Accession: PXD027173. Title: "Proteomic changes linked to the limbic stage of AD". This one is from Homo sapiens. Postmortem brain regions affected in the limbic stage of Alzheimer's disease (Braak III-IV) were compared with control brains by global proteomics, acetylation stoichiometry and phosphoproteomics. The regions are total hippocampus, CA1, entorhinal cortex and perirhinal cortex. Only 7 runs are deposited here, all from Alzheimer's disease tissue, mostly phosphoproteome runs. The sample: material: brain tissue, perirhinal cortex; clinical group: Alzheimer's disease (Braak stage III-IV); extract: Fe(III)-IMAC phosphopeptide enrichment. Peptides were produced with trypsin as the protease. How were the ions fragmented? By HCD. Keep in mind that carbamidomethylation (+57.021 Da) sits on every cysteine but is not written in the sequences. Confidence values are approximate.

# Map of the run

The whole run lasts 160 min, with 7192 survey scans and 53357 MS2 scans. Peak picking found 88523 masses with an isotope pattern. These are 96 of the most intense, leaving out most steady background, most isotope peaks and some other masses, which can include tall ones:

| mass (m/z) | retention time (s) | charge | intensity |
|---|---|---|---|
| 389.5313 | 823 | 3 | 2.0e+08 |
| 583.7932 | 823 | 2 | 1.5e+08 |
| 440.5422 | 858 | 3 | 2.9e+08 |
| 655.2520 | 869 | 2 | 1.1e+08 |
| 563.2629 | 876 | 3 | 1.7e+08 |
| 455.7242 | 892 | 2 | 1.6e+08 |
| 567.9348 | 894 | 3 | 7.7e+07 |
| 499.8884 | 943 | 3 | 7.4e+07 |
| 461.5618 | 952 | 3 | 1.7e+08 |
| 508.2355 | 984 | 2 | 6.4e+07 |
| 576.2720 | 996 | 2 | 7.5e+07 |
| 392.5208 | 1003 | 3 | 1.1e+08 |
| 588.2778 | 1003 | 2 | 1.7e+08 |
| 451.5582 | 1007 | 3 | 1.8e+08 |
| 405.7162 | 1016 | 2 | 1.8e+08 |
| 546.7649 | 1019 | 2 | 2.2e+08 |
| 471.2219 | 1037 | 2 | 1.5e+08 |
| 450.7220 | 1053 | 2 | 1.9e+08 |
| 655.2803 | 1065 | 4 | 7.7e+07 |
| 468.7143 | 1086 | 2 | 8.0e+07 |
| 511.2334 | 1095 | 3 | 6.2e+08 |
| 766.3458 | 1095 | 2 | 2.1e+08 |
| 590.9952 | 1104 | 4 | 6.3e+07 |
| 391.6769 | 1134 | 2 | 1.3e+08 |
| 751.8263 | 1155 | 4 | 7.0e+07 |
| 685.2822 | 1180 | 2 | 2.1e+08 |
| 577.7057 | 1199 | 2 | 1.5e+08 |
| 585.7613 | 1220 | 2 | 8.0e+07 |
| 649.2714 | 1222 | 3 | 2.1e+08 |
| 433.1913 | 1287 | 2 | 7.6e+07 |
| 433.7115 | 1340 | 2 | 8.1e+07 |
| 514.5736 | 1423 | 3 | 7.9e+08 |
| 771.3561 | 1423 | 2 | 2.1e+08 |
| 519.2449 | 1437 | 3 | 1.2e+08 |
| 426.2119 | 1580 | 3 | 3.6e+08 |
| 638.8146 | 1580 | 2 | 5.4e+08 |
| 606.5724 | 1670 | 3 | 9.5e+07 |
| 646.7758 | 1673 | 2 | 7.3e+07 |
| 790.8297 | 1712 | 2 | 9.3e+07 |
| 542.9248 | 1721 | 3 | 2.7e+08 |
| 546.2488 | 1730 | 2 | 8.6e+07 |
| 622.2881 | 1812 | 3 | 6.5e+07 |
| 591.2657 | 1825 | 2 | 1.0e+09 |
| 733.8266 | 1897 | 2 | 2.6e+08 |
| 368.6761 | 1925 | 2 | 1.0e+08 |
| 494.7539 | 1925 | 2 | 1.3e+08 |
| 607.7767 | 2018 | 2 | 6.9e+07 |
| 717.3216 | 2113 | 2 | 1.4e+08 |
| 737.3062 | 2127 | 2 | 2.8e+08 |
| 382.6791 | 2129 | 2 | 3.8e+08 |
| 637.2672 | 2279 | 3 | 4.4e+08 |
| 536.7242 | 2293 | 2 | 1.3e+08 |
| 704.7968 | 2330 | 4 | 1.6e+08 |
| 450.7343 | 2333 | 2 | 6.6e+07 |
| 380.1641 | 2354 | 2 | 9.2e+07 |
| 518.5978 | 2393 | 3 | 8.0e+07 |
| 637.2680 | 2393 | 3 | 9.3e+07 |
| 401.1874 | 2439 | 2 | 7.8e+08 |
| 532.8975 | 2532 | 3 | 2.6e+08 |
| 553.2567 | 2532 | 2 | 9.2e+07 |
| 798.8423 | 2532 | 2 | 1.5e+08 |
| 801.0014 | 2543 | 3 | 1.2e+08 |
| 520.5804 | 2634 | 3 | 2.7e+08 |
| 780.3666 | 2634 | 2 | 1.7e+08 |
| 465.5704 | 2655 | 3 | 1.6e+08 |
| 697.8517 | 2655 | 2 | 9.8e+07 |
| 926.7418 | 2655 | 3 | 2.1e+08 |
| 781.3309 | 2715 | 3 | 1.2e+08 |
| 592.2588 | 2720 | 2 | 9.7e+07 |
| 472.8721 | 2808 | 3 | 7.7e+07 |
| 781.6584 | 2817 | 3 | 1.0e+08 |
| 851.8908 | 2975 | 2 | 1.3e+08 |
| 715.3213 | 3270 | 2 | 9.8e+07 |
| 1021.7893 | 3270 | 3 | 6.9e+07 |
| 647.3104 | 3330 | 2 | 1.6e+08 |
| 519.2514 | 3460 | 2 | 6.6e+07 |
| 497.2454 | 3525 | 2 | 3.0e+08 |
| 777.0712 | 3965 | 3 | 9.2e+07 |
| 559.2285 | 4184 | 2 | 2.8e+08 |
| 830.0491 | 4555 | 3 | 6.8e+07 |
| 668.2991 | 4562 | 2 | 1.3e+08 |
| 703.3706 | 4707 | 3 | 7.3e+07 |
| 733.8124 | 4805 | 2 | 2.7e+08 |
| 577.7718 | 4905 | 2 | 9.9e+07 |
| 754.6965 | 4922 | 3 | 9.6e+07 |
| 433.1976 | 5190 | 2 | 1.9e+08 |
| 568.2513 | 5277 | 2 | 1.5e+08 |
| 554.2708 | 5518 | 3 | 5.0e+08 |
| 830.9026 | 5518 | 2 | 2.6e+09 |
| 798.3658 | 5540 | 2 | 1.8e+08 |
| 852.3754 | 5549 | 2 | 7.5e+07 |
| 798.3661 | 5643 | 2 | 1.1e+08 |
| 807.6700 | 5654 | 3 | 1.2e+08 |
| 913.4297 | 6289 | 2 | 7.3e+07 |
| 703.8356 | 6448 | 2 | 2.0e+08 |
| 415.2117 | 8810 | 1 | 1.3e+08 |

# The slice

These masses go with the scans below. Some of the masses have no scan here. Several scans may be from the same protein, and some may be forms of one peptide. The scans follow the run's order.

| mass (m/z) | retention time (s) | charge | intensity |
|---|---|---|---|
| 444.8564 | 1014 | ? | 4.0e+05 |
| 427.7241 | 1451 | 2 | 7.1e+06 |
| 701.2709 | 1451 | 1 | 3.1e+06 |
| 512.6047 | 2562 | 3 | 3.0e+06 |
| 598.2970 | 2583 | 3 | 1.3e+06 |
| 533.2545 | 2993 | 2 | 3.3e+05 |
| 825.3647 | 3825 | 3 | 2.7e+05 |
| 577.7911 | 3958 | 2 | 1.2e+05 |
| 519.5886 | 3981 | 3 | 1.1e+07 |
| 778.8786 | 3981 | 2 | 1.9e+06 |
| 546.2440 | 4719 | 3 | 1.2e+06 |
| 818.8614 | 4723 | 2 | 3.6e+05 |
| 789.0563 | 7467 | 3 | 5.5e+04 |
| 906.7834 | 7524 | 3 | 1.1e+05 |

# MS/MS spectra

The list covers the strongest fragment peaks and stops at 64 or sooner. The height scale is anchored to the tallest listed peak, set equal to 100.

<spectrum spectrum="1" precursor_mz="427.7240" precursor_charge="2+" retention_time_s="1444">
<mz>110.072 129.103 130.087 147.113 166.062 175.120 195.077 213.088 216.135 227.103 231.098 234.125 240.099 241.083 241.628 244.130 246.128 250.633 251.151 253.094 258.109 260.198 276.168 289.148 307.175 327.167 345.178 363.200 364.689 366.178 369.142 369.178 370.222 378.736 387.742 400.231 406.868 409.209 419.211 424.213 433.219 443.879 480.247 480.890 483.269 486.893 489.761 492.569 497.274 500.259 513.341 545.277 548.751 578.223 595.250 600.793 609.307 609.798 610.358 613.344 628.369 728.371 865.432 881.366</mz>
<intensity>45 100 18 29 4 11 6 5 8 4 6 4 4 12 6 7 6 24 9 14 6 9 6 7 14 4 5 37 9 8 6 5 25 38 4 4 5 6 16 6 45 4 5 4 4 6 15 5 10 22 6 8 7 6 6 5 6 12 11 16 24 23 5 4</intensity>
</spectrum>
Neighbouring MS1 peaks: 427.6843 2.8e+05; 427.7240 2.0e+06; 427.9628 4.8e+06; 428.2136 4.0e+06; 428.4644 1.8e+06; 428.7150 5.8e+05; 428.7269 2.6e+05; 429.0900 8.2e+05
Top candidate: KDS(ph)LAIK
Match confidence: high
Also possible: none found
From: Phosphatase and actin regulator 1 (PHACTR1, Q9C0D0)
Peak labels: y_1 at 147.113, y_2 at 260.198, b_2 at 244.130, b_5 at 595.250, y_1-H2O at 129.103, y_1-NH3 at 130.087, y_5-H3PO4 at 513.341, y_6-H3PO4 at 628.369, b_2-NH3 at 227.103, b_5-H3PO4 at 497.274, b_5-NH3 at 578.223, b_6-H3PO4 at 610.358, a_2 at 216.135, precursor-H3PO4++ at 378.736, precursor-NH3++ at 419.211

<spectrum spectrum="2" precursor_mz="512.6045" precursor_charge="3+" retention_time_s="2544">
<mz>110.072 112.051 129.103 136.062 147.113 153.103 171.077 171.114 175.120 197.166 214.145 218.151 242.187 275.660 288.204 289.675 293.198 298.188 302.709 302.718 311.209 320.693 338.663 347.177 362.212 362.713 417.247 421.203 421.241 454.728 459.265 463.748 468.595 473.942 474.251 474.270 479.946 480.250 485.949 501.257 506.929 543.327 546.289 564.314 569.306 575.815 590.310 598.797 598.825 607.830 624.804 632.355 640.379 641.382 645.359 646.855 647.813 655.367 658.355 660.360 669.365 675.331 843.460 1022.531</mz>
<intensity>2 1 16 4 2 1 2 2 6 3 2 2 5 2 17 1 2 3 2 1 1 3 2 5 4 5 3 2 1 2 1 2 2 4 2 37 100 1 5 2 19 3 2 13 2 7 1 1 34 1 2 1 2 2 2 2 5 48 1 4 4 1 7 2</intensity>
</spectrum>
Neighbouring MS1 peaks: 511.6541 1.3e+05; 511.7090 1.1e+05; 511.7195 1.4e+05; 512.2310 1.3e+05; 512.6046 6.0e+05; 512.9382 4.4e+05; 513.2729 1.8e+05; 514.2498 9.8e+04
Top candidate: KLS(ph)QRPTVEELR
Match confidence: very high
Also possible: none found
From: Phosphatase and actin regulator 1 (PHACTR1, Q9C0D0)
Peak labels: y_1 at 175.120, y_2 at 288.204, y_3 at 417.247, y_4 at 546.289, y_5 at 645.359, y_7 at 843.460, y_9++ at 564.314, y_10++ at 647.813, b_2 at 242.187, b_5++ at 347.177, b_10++ at 624.804, y_10-H3PO4++ at 598.825, y_11-H3PO4++ at 655.367, b_3-H3PO4 at 311.209, b_5-H2O at 675.331, b_5-H3PO4++ at 298.188, b_5-NH3++ at 338.663, b_10-H3PO4++ at 575.815, b_11-H3PO4++ at 632.355, precursor-H3PO4+++ at 479.946, precursor-NH3+++ at 506.929

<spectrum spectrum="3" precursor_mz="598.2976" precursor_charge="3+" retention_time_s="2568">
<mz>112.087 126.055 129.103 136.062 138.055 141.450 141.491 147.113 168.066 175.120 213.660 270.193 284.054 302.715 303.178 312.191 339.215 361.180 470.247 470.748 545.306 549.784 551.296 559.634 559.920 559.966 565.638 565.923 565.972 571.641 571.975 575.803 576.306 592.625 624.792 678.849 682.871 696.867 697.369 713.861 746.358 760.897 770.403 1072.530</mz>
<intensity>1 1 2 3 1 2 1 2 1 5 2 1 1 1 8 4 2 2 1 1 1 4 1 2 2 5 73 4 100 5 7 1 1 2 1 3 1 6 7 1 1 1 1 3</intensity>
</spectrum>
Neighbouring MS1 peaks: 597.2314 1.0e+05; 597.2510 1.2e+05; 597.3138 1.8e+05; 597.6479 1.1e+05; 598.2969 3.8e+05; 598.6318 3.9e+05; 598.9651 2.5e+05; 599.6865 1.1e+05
Top candidate: RLS(ph)QRPTAEELEQR
Match confidence: high
Also possible: none found
From: Phosphatase and actin regulator 1 (PHACTR1, Q9C0D0)
Peak labels: y_1 at 175.120, y_2 at 303.178, y_4 at 545.306, y_9 at 1072.530, y_11++ at 678.849, b_2 at 270.193, b_5++ at 361.180, b_10++ at 624.792, b_3-H3PO4 at 339.215, b_5-H3PO4++ at 312.191, b_10-H3PO4++ at 575.803, b_12-H3PO4++ at 696.867, b_13-H3PO4++ at 760.897, precursor-H3PO4+++ at 565.638, precursor-NH3+++ at 592.625, immonium R-NH3 at 112.087, precursor-H3PO4+++ 13C at 565.972, b_12-H3PO4++ 13C at 697.369

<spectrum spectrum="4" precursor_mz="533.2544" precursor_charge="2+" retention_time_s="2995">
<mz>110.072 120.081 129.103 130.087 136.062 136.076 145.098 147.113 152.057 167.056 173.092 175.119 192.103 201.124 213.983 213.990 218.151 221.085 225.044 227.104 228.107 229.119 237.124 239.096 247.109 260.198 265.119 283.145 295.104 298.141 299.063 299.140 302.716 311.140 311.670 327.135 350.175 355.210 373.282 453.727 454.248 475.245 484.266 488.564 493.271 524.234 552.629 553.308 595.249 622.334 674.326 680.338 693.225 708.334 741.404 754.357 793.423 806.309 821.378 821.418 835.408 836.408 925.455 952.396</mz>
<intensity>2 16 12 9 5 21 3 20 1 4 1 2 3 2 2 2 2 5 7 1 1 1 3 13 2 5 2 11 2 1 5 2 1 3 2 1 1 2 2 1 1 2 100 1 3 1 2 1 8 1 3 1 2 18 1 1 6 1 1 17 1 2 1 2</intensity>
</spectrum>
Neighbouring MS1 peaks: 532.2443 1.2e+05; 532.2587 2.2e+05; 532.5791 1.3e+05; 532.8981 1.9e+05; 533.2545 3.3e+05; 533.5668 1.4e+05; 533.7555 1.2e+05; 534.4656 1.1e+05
Top candidate: (pyro)-QS(ph)REELIK
Match confidence: high
Also possible: none found
From: Phosphatase and actin regulator 1 (PHACTR1, Q9C0D0)
Peak labels: y_1 at 147.113, y_2 at 260.198, y_3 at 373.282, b_5 at 693.225, b_6 at 806.309, y_1-H2O at 129.103, y_1-NH3 at 130.087, b_5-H3PO4 at 595.249, b_6-H3PO4 at 708.334, b_7-H3PO4 at 821.418, precursor-H3PO4++ at 484.266

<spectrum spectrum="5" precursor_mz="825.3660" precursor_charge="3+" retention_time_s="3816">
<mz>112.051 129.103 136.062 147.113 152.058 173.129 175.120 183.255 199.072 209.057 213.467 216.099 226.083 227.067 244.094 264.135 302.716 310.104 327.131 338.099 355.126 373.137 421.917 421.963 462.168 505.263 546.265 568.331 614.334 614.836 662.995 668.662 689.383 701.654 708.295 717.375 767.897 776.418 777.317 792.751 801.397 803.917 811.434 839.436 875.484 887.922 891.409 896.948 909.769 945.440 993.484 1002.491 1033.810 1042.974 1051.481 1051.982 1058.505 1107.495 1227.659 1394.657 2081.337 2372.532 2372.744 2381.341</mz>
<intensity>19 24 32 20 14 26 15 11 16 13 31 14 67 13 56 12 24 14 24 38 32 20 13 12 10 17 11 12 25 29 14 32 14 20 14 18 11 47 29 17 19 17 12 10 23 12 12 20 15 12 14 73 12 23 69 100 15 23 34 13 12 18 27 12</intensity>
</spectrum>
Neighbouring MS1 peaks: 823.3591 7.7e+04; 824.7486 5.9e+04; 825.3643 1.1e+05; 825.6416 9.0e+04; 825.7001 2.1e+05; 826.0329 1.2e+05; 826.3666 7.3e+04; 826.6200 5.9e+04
Top candidate: ENEPDDAATHS(ph)PPGTVSALQETK
Match confidence: very high
Also possible: none found
From: SH3 and cysteine-rich domain-containing protein 2 (STAC2, Q6ZMT1)
Peak labels: y_1 at 147.113, y_4 at 505.263, y_6 at 689.383, y_7 at 776.418, y_8 at 875.484, y_12 at 1227.659, y_12++ at 614.334, y_13 at 1394.657, y_17++ at 887.922, y_18++ at 945.440, y_20++ at 1051.481, b_2 at 244.094, b_3 at 373.137, y_1-H2O at 129.103, y_14-H3PO4++ at 717.375, y_15-H3PO4++ at 767.897, y_20-H3PO4++ at 1002.491, y_20-NH3++ at 1042.974, y_21-NH3++ at 1107.495, b_2-H2O at 226.083, b_2-NH3 at 227.067, b_3-H2O at 355.126, a_2 at 216.099, y_12++ 13C at 614.836, y_20++ 13C at 1051.982

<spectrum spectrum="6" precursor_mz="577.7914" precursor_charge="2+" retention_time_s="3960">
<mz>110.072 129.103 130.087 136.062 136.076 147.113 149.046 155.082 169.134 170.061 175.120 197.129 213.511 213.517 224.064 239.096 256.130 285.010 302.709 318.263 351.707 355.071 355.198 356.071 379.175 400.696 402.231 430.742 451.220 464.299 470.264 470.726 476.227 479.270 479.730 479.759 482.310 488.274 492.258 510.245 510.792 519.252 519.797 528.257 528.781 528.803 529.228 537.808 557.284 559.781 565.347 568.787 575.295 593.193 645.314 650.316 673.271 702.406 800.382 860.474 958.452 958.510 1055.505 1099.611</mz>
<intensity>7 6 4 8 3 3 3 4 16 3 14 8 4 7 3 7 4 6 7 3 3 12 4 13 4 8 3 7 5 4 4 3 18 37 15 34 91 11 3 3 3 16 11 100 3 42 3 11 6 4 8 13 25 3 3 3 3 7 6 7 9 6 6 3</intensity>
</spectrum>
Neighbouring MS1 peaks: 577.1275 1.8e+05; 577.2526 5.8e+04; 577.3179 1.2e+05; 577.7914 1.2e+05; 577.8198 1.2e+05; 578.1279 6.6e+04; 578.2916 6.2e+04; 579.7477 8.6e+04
Top candidate: VPGTHT(ph)PPIR
Match confidence: very high
Also possible: none found
From: Phosphatase and actin regulator 1 (PHACTR1, Q9C0D0)
Peak labels: y_1 at 175.120, y_4 at 482.310, y_6 at 800.382, y_6++ at 400.696, y_7++ at 451.220, y_8 at 958.452, y_8++ at 479.730, y_9 at 1055.505, y_9++ at 528.257, b_2 at 197.129, b_4 at 355.198, b_5 at 492.258, b_6 at 673.271, y_4-H2O at 464.299, y_5-H3PO4 at 565.347, y_5-H2O at 645.314, y_6-H3PO4 at 702.406, y_6-H3PO4++ at 351.707, y_7-H3PO4++ at 402.231, y_8-H3PO4 at 860.474, y_8-H3PO4++ at 430.742, y_8-H2O++ at 470.726, y_9-H3PO4++ at 479.270, y_9-H2O++ at 519.252, b_6-H3PO4 at 575.295, a_2 at 169.134, precursor-H3PO4++ at 528.803, precursor-H2O++ at 568.787, internal-PG at 155.082, internal-PGT at 256.130, immonium H at 110.072

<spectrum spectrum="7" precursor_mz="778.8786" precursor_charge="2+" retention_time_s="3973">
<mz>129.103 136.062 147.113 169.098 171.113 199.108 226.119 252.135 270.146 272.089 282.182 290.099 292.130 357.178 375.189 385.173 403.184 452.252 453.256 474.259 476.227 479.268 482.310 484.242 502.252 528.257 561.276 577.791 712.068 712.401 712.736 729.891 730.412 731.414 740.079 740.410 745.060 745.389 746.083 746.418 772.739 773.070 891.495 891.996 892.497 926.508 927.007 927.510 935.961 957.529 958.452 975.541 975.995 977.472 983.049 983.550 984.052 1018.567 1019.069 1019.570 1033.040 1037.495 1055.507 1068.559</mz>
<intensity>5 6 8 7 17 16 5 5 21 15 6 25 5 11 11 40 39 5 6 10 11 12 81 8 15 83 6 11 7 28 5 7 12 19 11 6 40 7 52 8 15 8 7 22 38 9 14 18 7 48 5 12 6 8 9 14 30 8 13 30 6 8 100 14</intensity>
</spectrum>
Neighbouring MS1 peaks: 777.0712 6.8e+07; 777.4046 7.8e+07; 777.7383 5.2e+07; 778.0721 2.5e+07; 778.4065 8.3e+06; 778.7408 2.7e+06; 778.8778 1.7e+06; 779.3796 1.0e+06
Relative to scan 6, this peptide measures about 402.17 Da heavier. Shared peaks include scan 6's y_4, y_8, y_9 and y_9++.
Top candidate: SDSLVPGTHT(ph)PPIR
Match confidence: low
Also possible: SDSLVPGT(ph)HTPPIR, very low
Same sequence; the site is what is uncertain.
From: Phosphatase and actin regulator 1 (PHACTR1, Q9C0D0)
Peak labels (top candidate): y_4 at 482.310, y_8 at 958.452, y_9 at 1055.507, y_9++ at 528.257, y_10++ at 577.791, b_3 at 290.099, b_4 at 403.184, b_5 at 502.252, y_9-H3PO4 at 957.529, y_9-H2O at 1037.495, y_9-H3PO4++ at 479.268, b_3-H2O at 272.089, b_4-H2O at 385.173, b_5-H2O at 484.242, b_10-H3PO4 at 977.472, a_4 at 375.189, a_5 at 474.259, precursor-H3PO4++ at 729.891

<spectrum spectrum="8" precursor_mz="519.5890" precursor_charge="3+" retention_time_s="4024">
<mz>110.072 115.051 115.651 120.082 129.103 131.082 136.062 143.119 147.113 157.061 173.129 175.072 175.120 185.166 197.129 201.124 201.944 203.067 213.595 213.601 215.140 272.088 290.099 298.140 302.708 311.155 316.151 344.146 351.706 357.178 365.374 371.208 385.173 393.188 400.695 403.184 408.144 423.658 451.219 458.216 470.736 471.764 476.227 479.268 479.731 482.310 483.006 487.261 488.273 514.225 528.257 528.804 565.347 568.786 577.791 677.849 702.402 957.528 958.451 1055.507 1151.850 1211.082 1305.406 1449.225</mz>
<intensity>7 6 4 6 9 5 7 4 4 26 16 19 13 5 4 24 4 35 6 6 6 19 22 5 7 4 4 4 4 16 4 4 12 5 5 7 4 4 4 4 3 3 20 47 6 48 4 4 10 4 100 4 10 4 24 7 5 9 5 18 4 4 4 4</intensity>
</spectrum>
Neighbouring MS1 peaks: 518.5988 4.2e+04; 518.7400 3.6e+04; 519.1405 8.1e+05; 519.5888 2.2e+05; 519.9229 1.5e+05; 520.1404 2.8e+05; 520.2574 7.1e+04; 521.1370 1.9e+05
Compared with scan 6, the neutral mass is about 402.18 Da heavier. Recurring here: scan 6's y_1, y_4, y_6++, y_7++, y_8, y_8++, y_9 and y_9++.
Top candidate: SDSLVPGTHT(ph)PPIR
Match confidence: very high
Also possible: none found
From: Phosphatase and actin regulator 1 (PHACTR1, Q9C0D0)
Peak labels: y_1 at 175.120, y_4 at 482.310, y_6++ at 400.695, y_7++ at 451.219, y_8 at 958.451, y_8++ at 479.731, y_9 at 1055.507, y_9++ at 528.257, y_10++ at 577.791, y_12++ at 677.849, b_2 at 203.067, b_3 at 290.099, b_4 at 403.184, y_5-H3PO4 at 565.347, y_6-H3PO4 at 702.402, y_6-H3PO4++ at 351.706, y_9-H3PO4 at 957.528, y_9-H3PO4++ at 479.268, y_10-H3PO4++ at 528.804, y_10-H2O++ at 568.786, b_3-H2O at 272.088, b_4-H2O at 385.173, a_2 at 175.072, internal-SL-CO at 173.129, internal-VP at 197.129, internal-SL at 201.124, internal-DSL-H2O at 298.140, internal-DSL at 316.151, internal-PGTH at 393.188, immonium H at 110.072

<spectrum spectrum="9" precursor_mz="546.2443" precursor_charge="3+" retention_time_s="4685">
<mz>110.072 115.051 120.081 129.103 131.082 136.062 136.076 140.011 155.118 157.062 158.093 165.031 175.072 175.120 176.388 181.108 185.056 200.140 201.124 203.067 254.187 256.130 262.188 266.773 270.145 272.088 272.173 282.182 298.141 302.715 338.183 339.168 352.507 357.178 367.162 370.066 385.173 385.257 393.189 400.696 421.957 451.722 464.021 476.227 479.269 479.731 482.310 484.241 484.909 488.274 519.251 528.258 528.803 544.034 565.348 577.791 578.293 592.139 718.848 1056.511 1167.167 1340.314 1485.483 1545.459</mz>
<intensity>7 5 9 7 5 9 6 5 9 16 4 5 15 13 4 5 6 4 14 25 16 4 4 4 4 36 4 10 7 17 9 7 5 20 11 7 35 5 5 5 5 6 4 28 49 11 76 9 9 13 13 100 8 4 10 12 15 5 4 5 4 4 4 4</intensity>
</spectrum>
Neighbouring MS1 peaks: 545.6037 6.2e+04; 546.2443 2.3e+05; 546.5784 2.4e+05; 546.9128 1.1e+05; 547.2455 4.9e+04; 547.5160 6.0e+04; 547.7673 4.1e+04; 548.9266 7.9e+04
Against scan 8, this peptide measures about 79.97 Da heavier. The peaks in common include that scan's b_2, y_1, y_4, y_6++, y_8++, y_9++ and y_10++. Shifted by that mass: that scan's b_3 to 370.066.
Top candidate: SDS(ph)LVPGTHT(ph)PPIR
Match confidence: high
Also possible: S(ph)DSLVPGTHT(ph)PPIR, very low
Same sequence; the site is what is uncertain.
From: Phosphatase and actin regulator 1 (PHACTR1, Q9C0D0)
Peak labels (top candidate): y_1 at 175.120, y_3 at 385.257, y_4 at 482.310, y_6++ at 400.696, y_8++ at 479.731, y_9++ at 528.258, y_10++ at 577.791, b_2 at 203.067, b_3 at 370.066, y_1-NH3 at 158.093, y_5-H3PO4 at 565.348, y_9-H3PO4++ at 479.269, y_9-H2O++ at 519.251, y_10-H3PO4++ at 528.803, b_2-H2O at 185.056, b_3-H3PO4 at 272.088, b_4-H3PO4 at 385.173, b_5-H3PO4 at 484.241, a_2 at 175.072, internal-PGT at 256.130, internal-PGTH at 393.189, immonium H at 110.072, y_10++ 13C at 578.293

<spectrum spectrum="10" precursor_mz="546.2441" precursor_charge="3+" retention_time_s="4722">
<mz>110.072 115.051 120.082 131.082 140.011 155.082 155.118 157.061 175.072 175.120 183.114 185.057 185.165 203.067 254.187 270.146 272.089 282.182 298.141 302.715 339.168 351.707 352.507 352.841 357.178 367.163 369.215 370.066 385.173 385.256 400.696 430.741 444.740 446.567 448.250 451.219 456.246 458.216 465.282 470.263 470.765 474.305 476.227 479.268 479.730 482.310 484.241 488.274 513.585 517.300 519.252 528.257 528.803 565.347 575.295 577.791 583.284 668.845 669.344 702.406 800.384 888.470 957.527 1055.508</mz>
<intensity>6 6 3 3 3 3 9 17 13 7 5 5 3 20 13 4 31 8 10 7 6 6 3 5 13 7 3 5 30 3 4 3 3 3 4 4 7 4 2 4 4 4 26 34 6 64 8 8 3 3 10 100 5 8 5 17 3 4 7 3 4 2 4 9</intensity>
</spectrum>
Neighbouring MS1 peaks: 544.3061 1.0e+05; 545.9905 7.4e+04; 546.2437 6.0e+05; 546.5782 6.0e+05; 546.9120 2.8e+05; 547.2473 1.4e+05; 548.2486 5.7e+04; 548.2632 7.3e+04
The same precursor as scan 9. The peaks in common include that scan's b_3, y_1, y_3, y_4, y_6++, y_8++, y_9++ and y_10++.
Top candidate: SDS(ph)LVPGTHT(ph)PPIR
Match confidence: high
Also possible: none found
From: Phosphatase and actin regulator 1 (PHACTR1, Q9C0D0)
Peak labels: y_1 at 175.120, y_3 at 385.256, y_4 at 482.310, y_6 at 800.384, y_6++ at 400.696, y_7++ at 451.219, y_8++ at 479.730, y_9 at 1055.508, y_9++ at 528.257, y_10++ at 577.791, b_2 at 203.067, b_3 at 370.066, y_4-NH3 at 465.282, y_5-H3PO4 at 565.347, y_6-H3PO4 at 702.406, y_6-H3PO4++ at 351.707, y_8-H3PO4++ at 430.741, y_9-H3PO4 at 957.527, y_9-H3PO4++ at 479.268, y_9-H2O++ at 519.252, y_10-H3PO4++ at 528.803, y_12-H3PO4++ at 668.845, b_2-H2O at 185.057, b_3-H3PO4 at 272.089, b_4-H3PO4 at 385.173, b_5-H3PO4 at 484.241, a_2 at 175.072, precursor-H3PO4+++ at 513.585, internal-PG at 155.082, immonium H at 110.072

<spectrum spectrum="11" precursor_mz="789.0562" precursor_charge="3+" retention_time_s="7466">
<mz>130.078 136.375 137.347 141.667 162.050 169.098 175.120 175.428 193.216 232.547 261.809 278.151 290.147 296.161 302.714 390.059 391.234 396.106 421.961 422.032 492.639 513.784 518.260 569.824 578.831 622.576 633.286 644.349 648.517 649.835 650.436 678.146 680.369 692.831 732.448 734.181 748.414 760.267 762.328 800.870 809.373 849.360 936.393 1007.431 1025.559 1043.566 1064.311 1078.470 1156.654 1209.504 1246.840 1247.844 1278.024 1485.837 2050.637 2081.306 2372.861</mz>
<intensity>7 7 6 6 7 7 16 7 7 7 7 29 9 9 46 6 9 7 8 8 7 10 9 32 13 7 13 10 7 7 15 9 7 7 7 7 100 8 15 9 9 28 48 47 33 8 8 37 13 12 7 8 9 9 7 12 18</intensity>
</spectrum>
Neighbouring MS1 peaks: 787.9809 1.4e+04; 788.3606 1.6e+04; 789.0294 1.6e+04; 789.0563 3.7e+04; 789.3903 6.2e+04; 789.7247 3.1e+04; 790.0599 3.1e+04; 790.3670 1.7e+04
Top candidate: RAT(ph)LLLPPTLMAASSEDDIDR
Match confidence: very high
Also possible: none found
From: Phosphatase and actin regulator 1 (PHACTR1, Q9C0D0)
Peak labels: y_1 at 175.120, y_2 at 290.147, y_4 at 518.260, y_5 at 633.286, y_6 at 762.328, y_7 at 849.360, y_8 at 936.393, y_9 at 1007.431, y_10 at 1078.470, y_11 at 1209.504, y_15++ at 809.373, b_6 at 748.414, b_9 at 1043.566, b_10 at 1156.654, b_10++ at 578.831, b_11++ at 644.349, y_15-NH3++ at 800.870, b_6-H3PO4 at 650.436, b_9-H2O at 1025.559, b_10-H2O++ at 569.824, internal-PPT-H2O at 278.151, internal-PPT at 296.161

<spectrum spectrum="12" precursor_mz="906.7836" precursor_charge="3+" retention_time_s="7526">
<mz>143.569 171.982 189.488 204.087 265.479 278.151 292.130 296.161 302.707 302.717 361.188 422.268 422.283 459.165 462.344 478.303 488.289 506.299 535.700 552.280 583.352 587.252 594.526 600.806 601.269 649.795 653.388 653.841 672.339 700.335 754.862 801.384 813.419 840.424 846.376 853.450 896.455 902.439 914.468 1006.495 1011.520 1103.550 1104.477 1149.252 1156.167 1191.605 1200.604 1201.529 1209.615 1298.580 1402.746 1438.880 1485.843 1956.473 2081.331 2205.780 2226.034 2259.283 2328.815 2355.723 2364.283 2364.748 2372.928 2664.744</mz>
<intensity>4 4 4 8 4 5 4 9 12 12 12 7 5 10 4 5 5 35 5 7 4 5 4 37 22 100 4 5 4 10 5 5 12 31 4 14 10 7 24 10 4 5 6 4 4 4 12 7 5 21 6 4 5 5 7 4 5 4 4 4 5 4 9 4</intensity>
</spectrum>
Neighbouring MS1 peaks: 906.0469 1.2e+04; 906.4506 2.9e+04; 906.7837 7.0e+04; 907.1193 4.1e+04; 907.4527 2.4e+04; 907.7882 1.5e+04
Top candidate: CPTEVLLTPPTPLPPPS(ph)PPPTASDR at M+1
Match confidence: high
Also possible: none found
From: SH3 and cysteine-rich domain-containing protein 2 (STAC2, Q6ZMT1)
Peak labels: y_8 at 840.424, y_10 at 1104.477, y_11 at 1201.529, y_11++ at 601.269, y_12 at 1298.580, y_12++ at 649.795, y_14++ at 754.862, y_17++ at 902.439, b_5 at 587.252, b_6 at 700.335, b_7 at 813.419, b_8 at 914.468, b_9 at 1011.520, b_11 at 1209.615, y_10-H3PO4 at 1006.495, y_11-H3PO4 at 1103.550, y_11-H3PO4++ at 552.280, y_12-H3PO4 at 1200.604, y_12-H3PO4++ at 600.806, y_17-H3PO4++ at 853.450, b_8-H2O at 896.455, b_11-H2O at 1191.605, a_6 at 672.339, internal-TPP-H2O at 278.151, internal-TPP at 296.161, internal-PPPS(ph) at 459.165, internal-PPTPL at 506.299, internal-PTEVLL at 653.388

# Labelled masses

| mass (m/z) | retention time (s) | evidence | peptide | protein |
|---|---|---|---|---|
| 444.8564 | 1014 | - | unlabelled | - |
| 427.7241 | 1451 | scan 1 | KDS(ph)LAIK | PHACTR1 |
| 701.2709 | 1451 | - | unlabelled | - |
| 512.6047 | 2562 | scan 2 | KLS(ph)QRPTVEELR | PHACTR1 |
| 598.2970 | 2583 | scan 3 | RLS(ph)QRPTAEELEQR | PHACTR1 |
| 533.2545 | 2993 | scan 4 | (pyro)-QS(ph)REELIK | PHACTR1 |
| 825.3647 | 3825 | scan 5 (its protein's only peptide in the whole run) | ENEPDDAATHS(ph)PPGTVSALQETK | STAC2 (rests on one peptide) |
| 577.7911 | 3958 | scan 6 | VPGTHT(ph)PPIR | PHACTR1 |
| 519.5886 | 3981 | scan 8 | SDSLVPGTHT(ph)PPIR | PHACTR1 |
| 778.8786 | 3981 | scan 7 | SDSLVPGTHT(ph)PPIR (site uncertain) | PHACTR1 |
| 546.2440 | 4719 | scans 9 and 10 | SDS(ph)LVPGTHT(ph)PPIR | PHACTR1 |
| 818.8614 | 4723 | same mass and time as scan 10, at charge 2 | SDS(ph)LVPGTHT(ph)PPIR | PHACTR1 |
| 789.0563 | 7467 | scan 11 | RAT(ph)LLLPPTLMAASSEDDIDR | PHACTR1 |
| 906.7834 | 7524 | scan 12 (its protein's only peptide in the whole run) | CPTEVLLTPPTPLPPPS(ph)PPPTASDR at M+1 | STAC2 (rests on one peptide) |

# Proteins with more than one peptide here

- Scans 1, 2, 3, 4, 6, 7, 8, 9, 10 and 11: 7 peptides of Phosphatase and actin regulator 1 (PHACTR1, Q9C0D0). These scans cover residues 37-57, 95-108, 148-155, 421-427, 465-478 and 503-514 of its 580 residues.
- Scans 5 and 12: 2 peptides of SH3 and cysteine-rich domain-containing protein 2 (STAC2, Q6ZMT1). These scans cover residues 8-30 and 62-86 of its 411 residues.